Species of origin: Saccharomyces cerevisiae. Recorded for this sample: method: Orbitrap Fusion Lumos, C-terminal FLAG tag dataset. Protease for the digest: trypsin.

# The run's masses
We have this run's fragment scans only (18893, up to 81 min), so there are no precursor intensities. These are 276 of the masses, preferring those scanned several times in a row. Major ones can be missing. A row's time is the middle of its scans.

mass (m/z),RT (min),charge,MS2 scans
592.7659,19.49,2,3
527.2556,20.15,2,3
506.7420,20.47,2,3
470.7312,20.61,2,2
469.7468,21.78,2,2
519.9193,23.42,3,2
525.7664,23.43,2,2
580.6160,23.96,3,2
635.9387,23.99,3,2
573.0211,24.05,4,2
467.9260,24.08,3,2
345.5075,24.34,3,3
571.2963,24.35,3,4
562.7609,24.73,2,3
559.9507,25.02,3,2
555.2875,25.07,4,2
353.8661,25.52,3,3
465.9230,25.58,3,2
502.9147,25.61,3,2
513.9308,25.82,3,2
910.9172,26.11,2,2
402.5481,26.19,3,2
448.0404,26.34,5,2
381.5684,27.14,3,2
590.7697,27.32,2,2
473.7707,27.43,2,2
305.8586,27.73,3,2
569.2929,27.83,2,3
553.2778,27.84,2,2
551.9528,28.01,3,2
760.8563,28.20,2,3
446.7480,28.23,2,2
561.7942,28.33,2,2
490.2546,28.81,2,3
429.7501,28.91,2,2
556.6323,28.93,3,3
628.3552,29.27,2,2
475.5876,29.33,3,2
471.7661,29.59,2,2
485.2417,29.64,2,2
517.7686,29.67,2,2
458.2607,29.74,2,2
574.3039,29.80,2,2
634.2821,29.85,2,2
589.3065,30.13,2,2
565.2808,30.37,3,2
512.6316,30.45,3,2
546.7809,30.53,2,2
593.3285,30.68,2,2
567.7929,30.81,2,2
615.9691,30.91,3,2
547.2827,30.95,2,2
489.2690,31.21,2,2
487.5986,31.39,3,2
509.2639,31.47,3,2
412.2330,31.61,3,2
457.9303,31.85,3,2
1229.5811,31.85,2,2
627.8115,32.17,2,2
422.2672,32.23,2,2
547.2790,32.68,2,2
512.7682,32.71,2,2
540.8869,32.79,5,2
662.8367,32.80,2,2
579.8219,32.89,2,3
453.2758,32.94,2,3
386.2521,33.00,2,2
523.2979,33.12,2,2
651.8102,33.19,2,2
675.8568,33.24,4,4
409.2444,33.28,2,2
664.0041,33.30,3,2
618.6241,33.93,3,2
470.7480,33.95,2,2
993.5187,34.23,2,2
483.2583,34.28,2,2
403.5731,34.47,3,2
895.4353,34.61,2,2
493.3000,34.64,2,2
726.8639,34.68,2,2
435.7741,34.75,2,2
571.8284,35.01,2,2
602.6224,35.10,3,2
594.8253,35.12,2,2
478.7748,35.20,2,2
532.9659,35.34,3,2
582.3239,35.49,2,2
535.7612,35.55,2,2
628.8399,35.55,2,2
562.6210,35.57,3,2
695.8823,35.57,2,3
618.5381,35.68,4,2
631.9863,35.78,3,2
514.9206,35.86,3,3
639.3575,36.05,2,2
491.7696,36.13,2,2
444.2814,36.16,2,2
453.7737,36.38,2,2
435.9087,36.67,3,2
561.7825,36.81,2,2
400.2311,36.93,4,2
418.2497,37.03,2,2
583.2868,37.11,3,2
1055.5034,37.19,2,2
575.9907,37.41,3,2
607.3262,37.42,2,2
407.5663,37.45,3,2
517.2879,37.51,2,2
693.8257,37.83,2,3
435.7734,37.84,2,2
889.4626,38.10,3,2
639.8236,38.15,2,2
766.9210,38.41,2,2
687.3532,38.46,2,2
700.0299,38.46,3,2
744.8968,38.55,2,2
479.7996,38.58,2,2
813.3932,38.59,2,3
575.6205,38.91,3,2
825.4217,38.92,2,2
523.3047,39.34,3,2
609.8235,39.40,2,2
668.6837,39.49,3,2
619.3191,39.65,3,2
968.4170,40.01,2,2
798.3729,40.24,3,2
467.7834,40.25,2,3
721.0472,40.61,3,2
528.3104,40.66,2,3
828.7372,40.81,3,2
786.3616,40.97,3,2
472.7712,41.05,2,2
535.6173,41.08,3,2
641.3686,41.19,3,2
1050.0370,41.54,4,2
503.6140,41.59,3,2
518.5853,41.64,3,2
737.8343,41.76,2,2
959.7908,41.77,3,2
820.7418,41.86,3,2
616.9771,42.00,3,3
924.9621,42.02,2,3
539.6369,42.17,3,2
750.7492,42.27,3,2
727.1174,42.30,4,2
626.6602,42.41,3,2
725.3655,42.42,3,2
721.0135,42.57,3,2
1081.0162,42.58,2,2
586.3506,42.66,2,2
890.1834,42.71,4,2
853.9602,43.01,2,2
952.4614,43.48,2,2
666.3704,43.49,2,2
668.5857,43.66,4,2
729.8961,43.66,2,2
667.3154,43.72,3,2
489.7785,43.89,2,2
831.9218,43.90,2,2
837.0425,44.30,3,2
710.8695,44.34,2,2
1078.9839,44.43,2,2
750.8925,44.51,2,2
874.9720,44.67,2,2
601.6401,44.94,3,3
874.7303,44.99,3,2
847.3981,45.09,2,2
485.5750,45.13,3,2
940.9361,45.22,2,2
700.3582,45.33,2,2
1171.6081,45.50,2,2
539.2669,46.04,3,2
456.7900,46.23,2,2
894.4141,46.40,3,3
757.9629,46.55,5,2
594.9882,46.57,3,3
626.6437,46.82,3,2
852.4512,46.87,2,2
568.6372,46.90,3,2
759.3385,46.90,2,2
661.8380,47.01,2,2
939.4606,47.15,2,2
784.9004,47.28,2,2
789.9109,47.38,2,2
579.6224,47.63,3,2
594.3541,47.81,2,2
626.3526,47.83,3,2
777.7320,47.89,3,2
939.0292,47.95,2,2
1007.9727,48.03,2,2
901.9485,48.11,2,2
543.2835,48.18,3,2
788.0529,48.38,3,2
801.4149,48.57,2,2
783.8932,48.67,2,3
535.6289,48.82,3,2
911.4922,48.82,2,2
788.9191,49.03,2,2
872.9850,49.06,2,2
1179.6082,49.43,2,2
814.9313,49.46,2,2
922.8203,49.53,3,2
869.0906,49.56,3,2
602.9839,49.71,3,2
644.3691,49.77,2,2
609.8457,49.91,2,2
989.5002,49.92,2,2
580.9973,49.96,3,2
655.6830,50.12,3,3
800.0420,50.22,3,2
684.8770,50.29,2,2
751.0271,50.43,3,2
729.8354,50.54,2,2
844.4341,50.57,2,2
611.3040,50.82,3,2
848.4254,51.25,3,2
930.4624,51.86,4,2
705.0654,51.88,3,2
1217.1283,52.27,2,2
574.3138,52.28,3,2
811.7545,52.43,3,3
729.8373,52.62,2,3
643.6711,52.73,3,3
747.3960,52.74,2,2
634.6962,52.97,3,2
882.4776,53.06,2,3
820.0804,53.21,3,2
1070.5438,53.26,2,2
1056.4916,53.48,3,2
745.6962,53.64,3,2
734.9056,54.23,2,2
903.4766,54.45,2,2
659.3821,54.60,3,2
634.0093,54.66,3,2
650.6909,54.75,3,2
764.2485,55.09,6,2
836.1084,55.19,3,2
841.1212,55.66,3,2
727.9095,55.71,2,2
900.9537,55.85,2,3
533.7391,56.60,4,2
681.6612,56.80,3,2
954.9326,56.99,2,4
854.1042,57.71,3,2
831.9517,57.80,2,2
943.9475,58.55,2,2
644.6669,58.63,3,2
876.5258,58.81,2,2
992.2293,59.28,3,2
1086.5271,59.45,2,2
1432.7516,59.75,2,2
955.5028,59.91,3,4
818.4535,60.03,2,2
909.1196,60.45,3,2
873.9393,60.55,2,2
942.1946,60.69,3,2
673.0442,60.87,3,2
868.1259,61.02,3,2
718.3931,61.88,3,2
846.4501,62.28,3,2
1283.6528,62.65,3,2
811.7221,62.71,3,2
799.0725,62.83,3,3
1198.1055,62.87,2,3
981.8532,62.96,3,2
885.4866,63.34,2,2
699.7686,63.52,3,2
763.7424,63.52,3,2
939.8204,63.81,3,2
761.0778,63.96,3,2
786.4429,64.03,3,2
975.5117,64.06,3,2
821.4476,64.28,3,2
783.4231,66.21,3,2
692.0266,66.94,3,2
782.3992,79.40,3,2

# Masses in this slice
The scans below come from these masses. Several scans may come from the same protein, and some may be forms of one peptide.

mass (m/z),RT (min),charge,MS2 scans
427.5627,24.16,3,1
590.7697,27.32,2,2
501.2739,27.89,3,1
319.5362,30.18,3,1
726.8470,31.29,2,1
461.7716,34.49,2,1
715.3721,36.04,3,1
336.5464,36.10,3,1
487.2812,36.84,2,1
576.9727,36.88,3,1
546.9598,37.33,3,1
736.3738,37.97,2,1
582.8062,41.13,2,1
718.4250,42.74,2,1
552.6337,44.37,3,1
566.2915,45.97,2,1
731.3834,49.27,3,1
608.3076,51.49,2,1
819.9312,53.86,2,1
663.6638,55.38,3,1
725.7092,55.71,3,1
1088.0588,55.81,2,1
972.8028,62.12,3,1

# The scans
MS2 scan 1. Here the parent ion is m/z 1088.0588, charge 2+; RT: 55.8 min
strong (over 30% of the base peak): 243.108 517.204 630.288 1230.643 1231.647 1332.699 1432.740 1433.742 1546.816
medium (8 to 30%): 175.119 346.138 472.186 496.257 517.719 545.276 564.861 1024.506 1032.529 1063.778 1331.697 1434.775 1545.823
Peak annotations:
| m/z | ion |
|---|---|
| 175.119 | y1+ +R |
| 1230.643 | y10+ |
| 1331.697 | y11+ +T |
| 1432.740 | y12+ +T |
| 1545.823 | y13+ +I |
| 1032.529 | y18++ |
| 346.138 | b3+ +(-17.03)-QYA |
| 517.204 | b5+ +GN |
| 630.288 | b6+ +L |
| 1024.506 | b10-H2O+ |
| 243.108 | AGN internal |
| 1231.647 | y10+ iso1 |
| 1433.742 | y12+ iso1 |
| 1546.816 | y13+ iso1 |
Putative peptide: (-17.03)-QYAGNLITTPEINNFIVER
Probability correct: 90%

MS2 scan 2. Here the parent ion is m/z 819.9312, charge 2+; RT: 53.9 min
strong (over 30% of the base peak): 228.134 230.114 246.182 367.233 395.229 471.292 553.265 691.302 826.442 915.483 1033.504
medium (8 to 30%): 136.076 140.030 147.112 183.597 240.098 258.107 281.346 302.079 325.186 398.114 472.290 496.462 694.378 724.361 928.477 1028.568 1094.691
Peak annotations:
| m/z | ion |
|---|---|
| 147.112 | y1+ +K |
| 246.182 | y2+ +V |
| 471.292 | y5+ +PGA |
| 915.483 | y9+ |
| 1028.568 | y10+ +I |
| 395.229 | b4+ |
| 367.233 | a4+ |
| 228.134 | GAV internal |
| 325.186 | PGAV internal |
Putative peptide: (-17.03)-QVALSEIESLDPGAVK
Probability correct: 90%

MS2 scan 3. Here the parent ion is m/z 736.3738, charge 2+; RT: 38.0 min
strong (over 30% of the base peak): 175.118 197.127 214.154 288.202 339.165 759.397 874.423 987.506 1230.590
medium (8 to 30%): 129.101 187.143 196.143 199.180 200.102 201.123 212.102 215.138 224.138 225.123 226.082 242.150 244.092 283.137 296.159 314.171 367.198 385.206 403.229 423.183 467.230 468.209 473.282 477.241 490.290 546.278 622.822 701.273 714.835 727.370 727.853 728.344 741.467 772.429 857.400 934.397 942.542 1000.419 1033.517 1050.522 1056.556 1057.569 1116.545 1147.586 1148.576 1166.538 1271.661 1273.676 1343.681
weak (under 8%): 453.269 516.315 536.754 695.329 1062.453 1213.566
Peak annotations:
| m/z | ion |
|---|---|
| 175.118 | y1+ +R |
| 288.202 | y2+ +I |
| 403.229 | y3+ +D |
| 516.315 | y4+ +L |
| 759.397 | y6+ +NE |
| 874.423 | y7+ +D |
| 987.506 | y8+ +I |
| 1116.545 | y9+ +E |
| 1230.590 | y10+ +N |
| 1343.681 | y11+ +L |
| 242.150 | b2+ +QL |
| 857.400 | y7-NH3+ |
| 1213.566 | y10-NH3+ |
| 224.138 | b2-H2O+ |
| 225.123 | b2-NH3+ |
| 339.165 | b3-NH3+ |
| 468.209 | b4-NH3+ |
| 695.329 | b6-H2O+ |
| 1166.538 | b10-H2O+ |
| 214.154 | a2+ |
| 727.370 | precursor-H2O++ |
| 727.853 | precursor-NH3++ |
| 226.082 | NE-H2O internal |
| 244.092 | NE internal |
Putative peptide: QLNEIDNELDIR
Probability correct: 99%

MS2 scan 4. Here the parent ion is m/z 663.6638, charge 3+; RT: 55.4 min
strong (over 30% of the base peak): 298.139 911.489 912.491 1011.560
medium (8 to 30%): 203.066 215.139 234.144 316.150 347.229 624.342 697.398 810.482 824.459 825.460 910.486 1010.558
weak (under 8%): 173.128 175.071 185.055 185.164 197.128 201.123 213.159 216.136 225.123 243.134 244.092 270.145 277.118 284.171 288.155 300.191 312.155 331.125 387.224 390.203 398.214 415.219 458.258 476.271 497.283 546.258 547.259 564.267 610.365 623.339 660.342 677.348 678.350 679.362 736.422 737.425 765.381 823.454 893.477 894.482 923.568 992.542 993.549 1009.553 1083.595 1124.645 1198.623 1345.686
Peak annotations:
| m/z | ion |
|---|---|
| 284.171 | y2+ +HK |
| 398.214 | y3+ +N |
| 497.283 | y4+ +V |
| 610.365 | y5+ +L |
| 697.398 | y6+ +S |
| 810.482 | y7+ +I |
| 923.568 | y8+ +I |
| 1083.595 | y9+ +C(+57.02) |
| 1198.623 | y10+ +D |
| 1345.686 | y11+ +F |
| 243.134 | b2+ +EL |
| 225.123 | b2-H2O+ |
| 312.155 | b3-H2O+ |
| 215.139 | a2+ |
Putative peptide: ELSDQAFDC(+57.02)IISLVNHK
Probability correct: 90%

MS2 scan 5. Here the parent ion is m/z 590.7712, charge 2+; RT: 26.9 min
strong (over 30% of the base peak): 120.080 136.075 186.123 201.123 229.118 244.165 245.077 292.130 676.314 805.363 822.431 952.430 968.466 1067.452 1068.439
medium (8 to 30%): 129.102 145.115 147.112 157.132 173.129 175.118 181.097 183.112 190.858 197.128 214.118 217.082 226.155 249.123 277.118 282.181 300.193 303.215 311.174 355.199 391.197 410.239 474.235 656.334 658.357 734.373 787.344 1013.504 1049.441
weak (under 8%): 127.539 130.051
Peak annotations:
| m/z | ion |
|---|---|
| 147.112 | y1+ +K |
| 244.165 | y2+ +P |
| 676.314 | y6+ |
| 805.363 | y7+ +E |
| 952.430 | y8+ +F |
| 1067.452 | y9+ +D |
| 229.118 | b2+ +LD |
| 129.102 | y1-H2O+ |
| 226.155 | y2-H2O+ |
| 355.199 | y3-H2O+ |
| 787.344 | y7-H2O+ |
| 1049.441 | y9-H2O+ |
| 201.123 | a2+ |
| 217.082 | ES internal |
| 245.077 | DE internal |
| 249.123 | FE-CO internal |
| 277.118 | FE internal |
| 120.080 | F immonium |
Putative peptide: LDFESTDEPK
Probability correct: 99%

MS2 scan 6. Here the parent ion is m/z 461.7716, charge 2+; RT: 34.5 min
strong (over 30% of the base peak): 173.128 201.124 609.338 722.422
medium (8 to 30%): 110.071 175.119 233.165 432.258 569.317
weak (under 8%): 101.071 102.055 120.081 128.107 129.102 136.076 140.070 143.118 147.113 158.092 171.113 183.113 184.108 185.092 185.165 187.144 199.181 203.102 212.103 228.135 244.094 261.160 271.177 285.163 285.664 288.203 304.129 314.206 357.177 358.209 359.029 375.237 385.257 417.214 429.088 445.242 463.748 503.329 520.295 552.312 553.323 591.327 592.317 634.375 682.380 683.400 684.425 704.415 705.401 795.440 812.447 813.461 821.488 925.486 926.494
Peak annotations:
| m/z | ion |
|---|---|
| 175.119 | y1+ +R |
| 288.203 | y2+ +I |
| 375.237 | y3+ +S |
| 609.338 | y5+ +FS |
| 722.422 | y6+ +I |
| 821.488 | y7+ +V |
| 201.124 | b2+ +TV |
| 314.206 | b3+ +I |
| 158.092 | y1-NH3+ |
| 271.177 | y2-NH3+ |
| 358.209 | y3-NH3+ |
| 445.242 | y4-NH3+ |
| 591.327 | y5-H2O+ |
| 592.317 | y5-NH3+ |
| 704.415 | y6-H2O+ |
| 705.401 | y6-NH3+ |
| 183.113 | b2-H2O+ |
| 173.128 | a2+ |
| 233.165 | IF-CO internal |
| 261.160 | IF internal |
| 120.081 | F immonium |
Putative peptide: TVIFSSIR
Probability correct: 99%

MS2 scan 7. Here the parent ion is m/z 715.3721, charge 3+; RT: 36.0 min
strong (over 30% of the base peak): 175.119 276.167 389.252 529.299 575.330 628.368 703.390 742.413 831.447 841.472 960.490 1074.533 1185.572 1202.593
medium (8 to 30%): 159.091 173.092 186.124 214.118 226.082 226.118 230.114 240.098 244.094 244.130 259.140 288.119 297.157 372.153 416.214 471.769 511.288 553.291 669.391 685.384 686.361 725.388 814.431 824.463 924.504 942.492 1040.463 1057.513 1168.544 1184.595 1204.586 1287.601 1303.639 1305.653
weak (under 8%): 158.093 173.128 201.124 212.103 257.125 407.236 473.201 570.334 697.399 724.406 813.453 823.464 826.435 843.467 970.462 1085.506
Peak annotations:
| m/z | ion |
|---|---|
| 175.119 | y1+ +R |
| 276.167 | y2+ +T |
| 389.252 | y3+ +I |
| 575.330 | y4+ +W |
| 703.390 | y5+ +Q |
| 831.447 | y6+ +Q |
| 960.490 | y7+ +E |
| 1074.533 | y8+ +N |
| 1202.593 | y9+ +Q |
| 1303.639 | y10+ +T |
| 173.092 | b2+ +TA |
| 288.119 | b3+ +D |
| 416.214 | b4+ +K |
| 529.299 | b5+ +L |
| 628.368 | b6+ +V |
| 742.413 | b7+ +N |
| 841.472 | b8+ +V |
| 471.769 | b9++ +T |
| 158.093 | y1-NH3+ |
| 259.140 | y2-NH3+ |
| 186.124 | y3-H2O++ |
| 685.384 | y5-H2O+ |
| 686.361 | y5-NH3+ |
| 1057.513 | y8-NH3+ |
| 1185.572 | y9-NH3+ |
| 511.288 | b5-H2O+ |
| 724.406 | b7-H2O+ |
| 725.388 | b7-NH3+ |
| 823.464 | b8-H2O+ |
| 173.128 | VT-CO internal |
| 201.124 | VT internal |
| 212.103 | TQ-H2O internal |
| 214.118 | VN internal |
| 226.082 | NE-H2O internal |
| 230.114 | TQ internal |
| 244.094 | NE internal |
| 244.130 | DK internal |
| 257.125 | QQ internal |
| 372.153 | QNE internal |
| 473.201 | TQNE internal |
| 159.091 | W immonium |
Putative peptide: TADKLVNVTQNEQQWITR
Probability correct: 99%

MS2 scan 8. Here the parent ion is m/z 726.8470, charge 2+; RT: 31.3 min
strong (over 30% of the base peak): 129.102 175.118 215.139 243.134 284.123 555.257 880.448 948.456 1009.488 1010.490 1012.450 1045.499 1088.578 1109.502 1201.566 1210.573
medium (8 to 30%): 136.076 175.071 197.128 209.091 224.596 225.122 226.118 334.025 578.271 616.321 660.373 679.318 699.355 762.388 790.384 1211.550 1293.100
Peak annotations:
| m/z | ion |
|---|---|
| 175.118 | y1+ +R |
| 578.271 | y5+ |
| 679.318 | y6+ +T |
| 1012.450 | y9+ +GEF |
| 1109.502 | y10+ +P |
| 555.257 | y10++ |
| 243.134 | b2+ +EL |
| 762.388 | y7-CH4SO+ |
| 948.456 | y9-CH4SO+ |
| 1045.499 | y10-CH4SO+ |
| 225.122 | b2-H2O+ |
| 215.139 | a2+ |
| 284.123 | PGE internal |
Putative peptide: ELTPGEFTQM(+15.99)AGR
Probability correct: 90%

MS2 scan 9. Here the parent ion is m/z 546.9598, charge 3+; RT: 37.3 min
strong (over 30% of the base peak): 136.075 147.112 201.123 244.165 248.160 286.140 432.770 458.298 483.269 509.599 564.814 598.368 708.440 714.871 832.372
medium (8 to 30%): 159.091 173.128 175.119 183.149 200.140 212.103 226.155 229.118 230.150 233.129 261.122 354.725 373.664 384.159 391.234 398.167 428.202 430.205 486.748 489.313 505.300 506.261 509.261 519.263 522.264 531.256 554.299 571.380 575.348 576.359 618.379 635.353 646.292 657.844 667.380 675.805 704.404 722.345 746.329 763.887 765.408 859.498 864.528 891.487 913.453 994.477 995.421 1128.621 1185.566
Peak annotations:
| m/z | ion |
|---|---|
| 147.112 | y1+ +K |
| 244.165 | y2+ +P |
| 391.234 | y3+ +F |
| 554.299 | y4+ +Y |
| 667.380 | y5+ +I |
| 1128.621 | y9+ |
| 564.814 | y9++ |
| 657.844 | y11++ +GE |
| 714.871 | y12++ +N |
| 509.261 | y13+++ +P |
| 722.345 | b7+ |
| 430.205 | b8++ +H |
| 486.748 | b9++ +L |
| 226.155 | y2-H2O+ |
| 183.149 | a2+ |
| 398.167 | PNGE internal |
| 136.075 | Y immonium |
Putative peptide: LPNGEPNHLIYFPK
Probability correct: 99%

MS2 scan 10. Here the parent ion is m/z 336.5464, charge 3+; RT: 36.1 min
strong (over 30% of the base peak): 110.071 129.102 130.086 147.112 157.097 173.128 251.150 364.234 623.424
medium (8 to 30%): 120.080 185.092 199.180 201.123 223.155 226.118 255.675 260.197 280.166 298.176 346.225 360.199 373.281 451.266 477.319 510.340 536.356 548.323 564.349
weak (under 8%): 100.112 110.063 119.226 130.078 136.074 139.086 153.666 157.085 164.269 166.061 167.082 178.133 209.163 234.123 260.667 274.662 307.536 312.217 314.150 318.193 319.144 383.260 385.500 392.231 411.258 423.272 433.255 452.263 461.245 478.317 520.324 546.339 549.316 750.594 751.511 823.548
Peak annotations:
| m/z | ion |
|---|---|
| 147.112 | y1+ +K |
| 260.197 | y2+ +L |
| 373.281 | y3+ +I |
| 510.340 | y4+ +H |
| 255.675 | y4++ |
| 623.424 | y5+ +L |
| 312.217 | y5++ |
| 823.548 | y7+ +SI |
| 307.536 | y8+++ +P |
| 185.092 | b2+ +SP |
| 129.102 | y1-H2O+ |
| 130.086 | y1-NH3+ |
| 167.082 | b2-H2O+ |
| 157.097 | a2+ |
| 280.166 | PSI-H2O internal |
| 298.176 | PSI internal |
| 364.234 | ILH internal |
| 411.258 | PSIL internal |
| 451.266 | SILH internal |
| 477.319 | ILHI internal |
| 548.323 | PSILH internal |
| 110.071 | H immonium |
Putative peptide: SPSILHILK
Probability correct: 99%

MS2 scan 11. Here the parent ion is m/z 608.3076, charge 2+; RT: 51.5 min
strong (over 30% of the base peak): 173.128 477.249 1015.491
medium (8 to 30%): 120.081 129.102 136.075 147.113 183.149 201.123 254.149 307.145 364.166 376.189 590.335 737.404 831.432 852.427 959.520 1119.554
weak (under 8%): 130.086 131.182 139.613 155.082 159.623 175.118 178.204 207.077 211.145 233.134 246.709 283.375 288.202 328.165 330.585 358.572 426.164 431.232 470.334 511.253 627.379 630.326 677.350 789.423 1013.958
Peak annotations:
| m/z | ion |
|---|---|
| 147.113 | y1+ +K |
| 307.145 | y2+ +C(+57.02) |
| 364.166 | y3+ +G |
| 477.249 | y4+ +L |
| 590.335 | y5+ +I |
| 737.404 | y6+ +F |
| 852.427 | y7+ +D |
| 1015.491 | y8+ +Y |
| 201.123 | b2+ +SI |
| 129.102 | y1-H2O+ |
| 130.086 | y1-NH3+ |
| 173.128 | a2+ |
| 376.189 | DFI internal |
| 426.164 | YDF internal |
| 120.081 | F immonium |
| 136.075 | Y immonium |
Putative peptide: SIYDFILGC(+57.02)K
Probability correct: 99%

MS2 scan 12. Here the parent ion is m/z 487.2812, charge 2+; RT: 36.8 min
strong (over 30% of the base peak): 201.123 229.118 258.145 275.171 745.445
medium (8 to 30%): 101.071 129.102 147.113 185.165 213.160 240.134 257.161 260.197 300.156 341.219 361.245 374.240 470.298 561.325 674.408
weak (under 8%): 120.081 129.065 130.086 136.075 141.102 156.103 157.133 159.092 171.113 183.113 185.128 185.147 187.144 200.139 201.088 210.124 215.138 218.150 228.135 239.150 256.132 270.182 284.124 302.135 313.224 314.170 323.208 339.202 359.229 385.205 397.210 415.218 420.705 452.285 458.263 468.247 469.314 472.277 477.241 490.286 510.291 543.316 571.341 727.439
Peak annotations:
| m/z | ion |
|---|---|
| 147.113 | y1+ +K |
| 260.197 | y2+ +L |
| 361.245 | y3+ +T |
| 490.286 | y4+ +E |
| 561.325 | y5+ +A |
| 674.408 | y6+ +L |
| 745.445 | y7+ +A |
| 229.118 | b2+ +DL |
| 300.156 | b3+ +A |
| 129.102 | y1-H2O+ |
| 130.086 | y1-NH3+ |
| 472.277 | y4-H2O+ |
| 543.316 | y5-H2O+ |
| 727.439 | y7-H2O+ |
| 201.123 | a2+ |
| 157.133 | LA-CO internal |
| 185.128 | LA internal |
| 187.144 | TL-CO internal |
| 201.088 | AE internal |
| 215.138 | TL internal |
| 284.124 | AET-H2O internal |
| 302.135 | AET internal |
| 314.170 | LAE internal |
| 385.205 | ALAE internal |
| 415.218 | LAET internal |
Putative peptide: DLALAETLK
Probability correct: 99%

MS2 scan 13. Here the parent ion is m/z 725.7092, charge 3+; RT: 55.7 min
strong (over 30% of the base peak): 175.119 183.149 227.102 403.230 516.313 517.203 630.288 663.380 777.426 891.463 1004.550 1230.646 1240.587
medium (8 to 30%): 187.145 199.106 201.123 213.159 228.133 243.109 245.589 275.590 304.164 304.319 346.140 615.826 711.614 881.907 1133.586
The same neutral mass as scan 1, at another charge and at about the same time. Shared peaks include scan 1's b3+, b5+, b6+, y1+ and y10+.
Peak annotations:
| m/z | ion |
|---|---|
| 175.119 | y1+ +R |
| 304.164 | y2+ +E |
| 403.230 | y3+ +V |
| 516.313 | y4+ +I |
| 663.380 | y5+ +F |
| 777.426 | y6+ +N |
| 891.463 | y7+ +N |
| 1004.550 | y8+ +I |
| 1133.586 | y9+ +E |
| 1230.646 | y10+ +P |
| 615.826 | y10++ |
| 346.140 | b3+ +(-17.03)-QYA |
| 517.203 | b5+ +GN |
| 630.288 | b6+ +L |
| 199.106 | TP internal |
| 213.159 | IV internal |
| 227.102 | PE internal |
| 228.133 | NL internal |
| 243.109 | AGN internal |
Putative peptide: (-17.03)-QYAGNLITTPEINNFIVER
Probability correct: 99%

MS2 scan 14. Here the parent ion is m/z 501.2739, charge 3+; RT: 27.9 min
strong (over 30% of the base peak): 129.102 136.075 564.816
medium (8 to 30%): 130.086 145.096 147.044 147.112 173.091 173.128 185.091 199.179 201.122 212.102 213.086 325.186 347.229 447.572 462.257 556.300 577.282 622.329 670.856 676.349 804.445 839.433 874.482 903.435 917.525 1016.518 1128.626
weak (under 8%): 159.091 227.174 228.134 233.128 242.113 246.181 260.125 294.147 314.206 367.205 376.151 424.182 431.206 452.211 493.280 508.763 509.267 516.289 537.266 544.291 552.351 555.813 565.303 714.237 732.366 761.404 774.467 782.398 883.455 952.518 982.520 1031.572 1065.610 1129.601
Peak annotations:
| m/z | ion |
|---|---|
| 147.112 | y1+ +K |
| 294.147 | y2+ +M(+15.99) |
| 431.206 | y3+ +H |
| 544.291 | y4+ +L |
| 732.366 | y6+ +ST |
| 903.435 | y8+ +GN |
| 1016.518 | y9+ +I |
| 508.763 | y9++ |
| 1129.601 | y10+ +I |
| 565.303 | y10++ |
| 173.091 | b2+ +TA |
| 260.125 | b3+ +S |
| 129.102 | y1-H2O+ |
| 130.086 | y1-NH3+ |
| 367.205 | y3-CH4SO+ |
| 839.433 | y8-CH4SO+ |
| 952.518 | y9-CH4SO+ |
| 556.300 | y10-H2O++ |
| 242.113 | b3-H2O+ |
| 145.096 | a2+ |
| 509.267 | y9++ iso1 |
Putative peptide: TASIIIGNSTLHM(+15.99)K
Probability correct: 99%

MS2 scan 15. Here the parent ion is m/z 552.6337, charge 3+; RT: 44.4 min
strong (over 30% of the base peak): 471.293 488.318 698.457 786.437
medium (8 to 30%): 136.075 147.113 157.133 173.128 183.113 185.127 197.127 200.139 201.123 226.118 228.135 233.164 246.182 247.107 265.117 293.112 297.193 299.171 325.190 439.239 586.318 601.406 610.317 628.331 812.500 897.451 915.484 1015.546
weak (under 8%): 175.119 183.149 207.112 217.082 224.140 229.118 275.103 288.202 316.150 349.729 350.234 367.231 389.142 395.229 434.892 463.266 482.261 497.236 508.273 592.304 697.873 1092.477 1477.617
Compared with scan 2, this peptide measures about 17.03 Da heavier. Recurring here: that scan's y1+, y2+, y5+ and y9+.
Peak annotations:
| m/z | ion |
|---|---|
| 147.113 | y1+ +K |
| 246.182 | y2+ +V |
| 471.293 | y5+ +PGA |
| 586.318 | y6+ +D |
| 786.437 | y8+ +SL |
| 915.484 | y9+ +E |
| 228.135 | b2+ +QV |
| 299.171 | b3+ +A |
| 628.331 | b6+ +LSE |
| 395.229 | b4-NH3+ |
| 482.261 | b5-NH3+ |
| 610.317 | b6-H2O+ |
| 200.139 | a2+ |
| 226.118 | PGA internal |
| 316.150 | SLD internal |
Putative peptide: QVALSEIESLDPGAVK
Probability correct: 99%

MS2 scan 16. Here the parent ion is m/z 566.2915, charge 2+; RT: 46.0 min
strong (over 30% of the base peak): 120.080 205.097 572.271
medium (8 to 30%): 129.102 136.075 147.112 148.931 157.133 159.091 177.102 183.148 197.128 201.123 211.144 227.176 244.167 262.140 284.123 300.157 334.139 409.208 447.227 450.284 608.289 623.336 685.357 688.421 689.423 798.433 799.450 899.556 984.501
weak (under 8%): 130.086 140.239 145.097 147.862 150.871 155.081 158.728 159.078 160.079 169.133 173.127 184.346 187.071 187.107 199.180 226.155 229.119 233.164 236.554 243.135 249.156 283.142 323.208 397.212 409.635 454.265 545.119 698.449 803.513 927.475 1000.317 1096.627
Peak annotations:
| m/z | ion |
|---|---|
| 147.112 | y1+ +K |
| 262.140 | y2+ +D |
| 409.208 | y3+ +F |
| 572.271 | y4+ +Y |
| 685.357 | y5+ +L |
| 798.433 | y6+ +L |
| 927.475 | y7+ +E |
| 984.501 | y8+ +G |
| 205.097 | b2+ +FG |
| 334.139 | b3+ +E |
| 447.227 | b4+ +L |
| 129.102 | y1-H2O+ |
| 130.086 | y1-NH3+ |
| 177.102 | a2+ |
| 159.078 | GE-CO internal |
| 187.071 | GE internal |
| 199.180 | LL-CO internal |
| 227.176 | LL internal |
| 243.135 | EL internal |
| 300.157 | GEL internal |
| 120.080 | F immonium |
| 136.075 | Y immonium |
Putative peptide: FGELLYFDK
Probability correct: 99%

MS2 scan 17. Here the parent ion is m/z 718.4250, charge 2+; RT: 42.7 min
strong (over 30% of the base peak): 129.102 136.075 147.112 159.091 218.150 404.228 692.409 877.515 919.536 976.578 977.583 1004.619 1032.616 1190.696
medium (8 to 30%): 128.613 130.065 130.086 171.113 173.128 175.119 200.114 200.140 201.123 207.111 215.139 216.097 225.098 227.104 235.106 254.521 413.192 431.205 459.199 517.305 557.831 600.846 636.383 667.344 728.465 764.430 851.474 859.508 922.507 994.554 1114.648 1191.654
Peak annotations:
| m/z | ion |
|---|---|
| 147.112 | y1+ +K |
| 218.150 | y2+ +A |
| 404.228 | y3+ +W |
| 517.305 | y4+ +I |
| 692.409 | b6+ |
| 919.536 | b8+ +IN |
| 1032.616 | b9+ +I |
| 129.102 | y1-H2O+ |
| 130.086 | y1-NH3+ |
| 200.140 | y2-H2O+ |
| 201.123 | y2-NH3+ |
| 600.846 | b10-H2O++ |
| 1004.619 | a9+ |
| 159.091 | W immonium |
Putative peptide: RPVPLEINIWAK
Probability correct: 90%

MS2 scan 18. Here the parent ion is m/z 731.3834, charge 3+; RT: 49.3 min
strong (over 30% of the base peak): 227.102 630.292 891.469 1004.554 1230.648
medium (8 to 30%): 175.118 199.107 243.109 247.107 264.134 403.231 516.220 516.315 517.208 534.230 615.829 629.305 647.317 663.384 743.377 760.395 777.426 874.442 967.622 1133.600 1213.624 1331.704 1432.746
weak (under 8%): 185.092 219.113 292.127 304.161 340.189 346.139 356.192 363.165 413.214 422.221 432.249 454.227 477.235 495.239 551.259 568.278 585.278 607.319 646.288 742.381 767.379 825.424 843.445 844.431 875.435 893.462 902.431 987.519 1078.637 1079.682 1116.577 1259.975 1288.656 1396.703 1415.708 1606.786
Relative to scan 13, the neutral mass is about 17.02 Da heavier. Shared peaks include scan 13's y4+, y5+, y6+, y7+, y8+, y9+, y10+ and y10++. Moved by the same mass: that scan's b3+ to 363.165, b5+ to 534.230, b6+ to 647.317.
Peak annotations:
| m/z | ion |
|---|---|
| 175.118 | y1+ +R |
| 304.161 | y2+ +E |
| 403.231 | y3+ +V |
| 516.315 | y4+ +I |
| 663.384 | y5+ +F |
| 777.426 | y6+ +N |
| 891.469 | y7+ +N |
| 1004.554 | y8+ +I |
| 1133.600 | y9+ +E |
| 1230.648 | y10+ +P |
| 615.829 | y10++ |
| 1331.704 | y11+ +T |
| 1432.746 | y12+ +T |
| 292.127 | b2+ +QY |
| 363.165 | b3+ +A |
| 534.230 | b5+ +GN |
| 647.317 | b6+ +L |
| 760.395 | b7+ +I |
| 1415.708 | b13+ |
| 874.442 | y7-NH3+ |
| 987.519 | y8-NH3+ |
| 1116.577 | y9-NH3+ |
| 1213.624 | y10-NH3+ |
| 607.319 | y10-NH3++ |
| 346.139 | b3-NH3+ |
| 516.220 | b5-H2O+ |
| 517.208 | b5-NH3+ |
| 629.305 | b6-H2O+ |
| 630.292 | b6-NH3+ |
| 742.381 | b7-H2O+ |
| 743.377 | b7-NH3+ |
| 843.445 | b8-H2O+ |
| 844.431 | b8-NH3+ |
| 264.134 | a2+ |
| 199.107 | TP internal |
| 227.102 | PE internal |
| 243.109 | AGN internal |
| 340.189 | PEI internal |
| 356.192 | AGNL internal |
| 454.227 | PEIN internal |
Putative peptide: QYAGNLITTPEINNFIVER
Probability correct: 99%

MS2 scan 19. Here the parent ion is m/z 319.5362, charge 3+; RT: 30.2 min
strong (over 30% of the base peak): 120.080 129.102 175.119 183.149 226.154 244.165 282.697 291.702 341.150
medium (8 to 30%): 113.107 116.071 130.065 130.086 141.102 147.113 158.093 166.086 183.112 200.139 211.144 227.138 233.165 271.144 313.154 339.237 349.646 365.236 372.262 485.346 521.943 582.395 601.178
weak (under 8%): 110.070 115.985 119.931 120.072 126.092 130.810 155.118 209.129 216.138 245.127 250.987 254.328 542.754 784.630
Peak annotations:
| m/z | ion |
|---|---|
| 147.113 | y1+ +K |
| 244.165 | y2+ +P |
| 372.262 | y3+ +K |
| 485.346 | y4+ +L |
| 582.395 | y5+ +P |
| 291.702 | y5++ |
| 365.236 | y6++ +F |
| 129.102 | y1-H2O+ |
| 130.086 | y1-NH3+ |
| 226.154 | y2-H2O+ |
| 227.138 | y2-NH3+ |
| 200.139 | a2+ |
| 183.149 | PL-CO internal |
| 211.144 | PL internal |
| 245.127 | FP internal |
| 339.237 | PLK internal |
| 120.080 | F immonium |
Putative peptide: NLFPLKPK
Probability correct: 99%

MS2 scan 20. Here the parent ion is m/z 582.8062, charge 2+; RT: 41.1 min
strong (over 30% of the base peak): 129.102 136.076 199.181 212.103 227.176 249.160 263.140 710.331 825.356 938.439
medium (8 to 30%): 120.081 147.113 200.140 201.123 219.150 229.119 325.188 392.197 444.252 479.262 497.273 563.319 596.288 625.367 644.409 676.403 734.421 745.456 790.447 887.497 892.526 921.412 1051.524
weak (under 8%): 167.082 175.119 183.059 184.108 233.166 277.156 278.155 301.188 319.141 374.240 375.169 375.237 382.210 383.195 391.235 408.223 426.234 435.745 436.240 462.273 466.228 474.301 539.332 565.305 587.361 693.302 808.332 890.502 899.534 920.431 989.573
Peak annotations:
| m/z | ion |
|---|---|
| 147.113 | y1+ +K |
| 278.155 | y2+ +M |
| 392.197 | y3+ +N |
| 596.288 | y5+ +GF |
| 710.331 | y6+ +N |
| 825.356 | y7+ +D |
| 938.439 | y8+ +L |
| 1051.524 | y9+ +L |
| 227.176 | b2+ +LL |
| 129.102 | y1-H2O+ |
| 375.169 | y3-NH3+ |
| 693.302 | y6-NH3+ |
| 808.332 | y7-NH3+ |
| 920.431 | y8-H2O+ |
| 921.412 | y8-NH3+ |
| 199.181 | a2+ |
| 201.123 | LD-CO internal |
| 229.119 | LD internal |
| 319.141 | NGF internal |
| 120.081 | F immonium |
Putative peptide: LLLDNGFNMK
Probability correct: 99%

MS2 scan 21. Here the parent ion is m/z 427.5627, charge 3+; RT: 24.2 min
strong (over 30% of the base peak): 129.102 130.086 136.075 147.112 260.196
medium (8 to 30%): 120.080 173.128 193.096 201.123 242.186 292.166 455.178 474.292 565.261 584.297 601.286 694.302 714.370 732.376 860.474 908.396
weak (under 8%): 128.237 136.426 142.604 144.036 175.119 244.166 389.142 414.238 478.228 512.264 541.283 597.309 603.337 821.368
Peak annotations:
| m/z | ion |
|---|---|
| 147.112 | y1+ +K |
| 260.196 | y2+ +L |
| 474.292 | y4+ +VD |
| 603.337 | y5+ +E |
| 732.376 | y6+ +E |
| 860.474 | y7+ +K |
| 584.297 | y10++ +SGY |
| 201.123 | b2+ +IS |
| 129.102 | y1-H2O+ |
| 130.086 | y1-NH3+ |
| 242.186 | y2-H2O+ |
| 714.370 | y6-H2O+ |
| 173.128 | a2+ |
| 292.166 | YK internal |
| 478.228 | GYKE internal |
| 136.075 | Y immonium |
Putative peptide: ISGYKEEVDLK
Probability correct: 99%

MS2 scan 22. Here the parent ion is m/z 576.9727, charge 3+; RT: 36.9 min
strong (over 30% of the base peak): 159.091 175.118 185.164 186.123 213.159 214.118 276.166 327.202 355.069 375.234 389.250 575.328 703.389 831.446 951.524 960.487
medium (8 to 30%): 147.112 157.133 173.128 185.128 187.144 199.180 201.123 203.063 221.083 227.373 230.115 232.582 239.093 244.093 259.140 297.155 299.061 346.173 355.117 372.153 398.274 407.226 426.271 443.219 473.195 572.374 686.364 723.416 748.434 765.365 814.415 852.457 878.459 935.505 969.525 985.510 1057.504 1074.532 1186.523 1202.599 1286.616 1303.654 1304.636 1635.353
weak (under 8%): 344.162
Against scan 7, the neutral mass is about 415.20 Da lighter. The peaks in common include scan 7's y2+, y3+, y4+, y5+, y6+, y7+, y8+ and y9+. Shifted by that mass: scan 7's b8+ to 426.271 (b4+ here).
Peak annotations:
| m/z | ion |
|---|---|
| 175.118 | y1+ +R |
| 276.166 | y2+ +T |
| 389.250 | y3+ +I |
| 575.328 | y4+ +W |
| 703.389 | y5+ +Q |
| 831.446 | y6+ +Q |
| 960.487 | y7+ +E |
| 1074.532 | y8+ +N |
| 1202.599 | y9+ +Q |
| 213.159 | b2+ +LV |
| 327.202 | b3+ +N |
| 426.271 | b4+ +V |
| 259.140 | y2-NH3+ |
| 186.123 | y3-H2O++ |
| 686.364 | y5-NH3+ |
| 814.415 | y6-NH3+ |
| 407.226 | y6-H2O++ |
| 1057.504 | y8-NH3+ |
| 1286.616 | y10-NH3+ |
| 185.164 | a2+ |
| 398.274 | a4+ |
| 173.128 | VT-CO internal |
| 201.123 | VT internal |
| 214.118 | VN internal |
| 230.115 | TQ internal |
| 244.093 | NE internal |
| 372.153 | QNE internal |
| 473.195 | TQNE internal |
| 159.091 | W immonium |
Putative peptide: LVNVTQNEQQWITR
Probability correct: 99%

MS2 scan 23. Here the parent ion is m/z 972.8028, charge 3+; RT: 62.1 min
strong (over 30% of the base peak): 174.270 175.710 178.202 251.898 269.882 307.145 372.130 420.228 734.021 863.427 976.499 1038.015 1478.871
Peak annotations:
| m/z | ion |
|---|---|
| 307.145 | y2+ +C(+57.02)K |
| 420.228 | y3+ +L |
| 863.427 | y7+ |
| 976.499 | y8+ +L |
Putative peptide: YLSDIMELPGVYSDDELLSQLDLC(+57.02)K
Probability correct: 60%
Could also be: something unlisted 40%

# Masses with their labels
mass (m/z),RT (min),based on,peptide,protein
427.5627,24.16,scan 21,ISGYKEEVDLK,SKI2
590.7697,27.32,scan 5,LDFESTDEPK,SKI2
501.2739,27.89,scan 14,TASIIIGNSTLHM(+15.99)K,SKI2
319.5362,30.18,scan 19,NLFPLKPK,SRP68
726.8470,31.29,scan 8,ELTPGEFTQM(+15.99)AGR,SKI2
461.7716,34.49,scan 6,TVIFSSIR,SKI2
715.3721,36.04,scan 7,TADKLVNVTQNEQQWITR,SRP68
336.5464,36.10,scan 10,SPSILHILK,SKI2
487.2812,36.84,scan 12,DLALAETLK,SRP68
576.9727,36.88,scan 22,LVNVTQNEQQWITR,SRP68
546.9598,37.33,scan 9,LPNGEPNHLIYFPK,SKI2
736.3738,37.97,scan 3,QLNEIDNELDIR,SKI2
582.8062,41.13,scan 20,LLLDNGFNMK,SRP68
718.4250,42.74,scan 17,RPVPLEINIWAK,SKI2
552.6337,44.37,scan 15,QVALSEIESLDPGAVK,IMG1
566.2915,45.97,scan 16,FGELLYFDK,CDC24
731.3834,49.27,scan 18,QYAGNLITTPEINNFIVER,SRP68
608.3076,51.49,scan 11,SIYDFILGC(+57.02)K,CDC24
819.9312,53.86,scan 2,(-17.03)-QVALSEIESLDPGAVK,IMG1
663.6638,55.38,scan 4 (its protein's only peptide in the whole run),ELSDQAFDC(+57.02)IISLVNHK,APL1 (rests on one peptide)
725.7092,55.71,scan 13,(-17.03)-QYAGNLITTPEINNFIVER,SRP68
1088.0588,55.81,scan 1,(-17.03)-QYAGNLITTPEINNFIVER,SRP68
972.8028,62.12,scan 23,YLSDIMELPGVYSDDELLSQLDLC(+57.02)K (uncertain),"SRP68, if the peptide is right"

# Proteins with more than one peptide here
- Scans 1, 7, 12, 13, 18, 19, 20 and 22: 6 peptides of Signal recognition particle subunit SRP68 (SRP68, P38687). These scans cover residues 85-93, 120-137, 204-222, 236-245 and 526-533 of its 599 residues. Scan 23 may belong here too.
- Scans 3, 5, 6, 8, 9, 10, 14, 17 and 21: 9 peptides of Antiviral helicase SKI2 (SKI2, P35207). These scans cover residues 36-45, 114-124, 225-236, 504-515, 735-742, 751-763, 892-900, 940-953 and 1254-1267 of its 1287 residues.
- Scans 11 and 16: 2 peptides of Cell division control protein 24 (CDC24, P11433). These scans cover residues 198-207 and 482-490 of its 854 residues.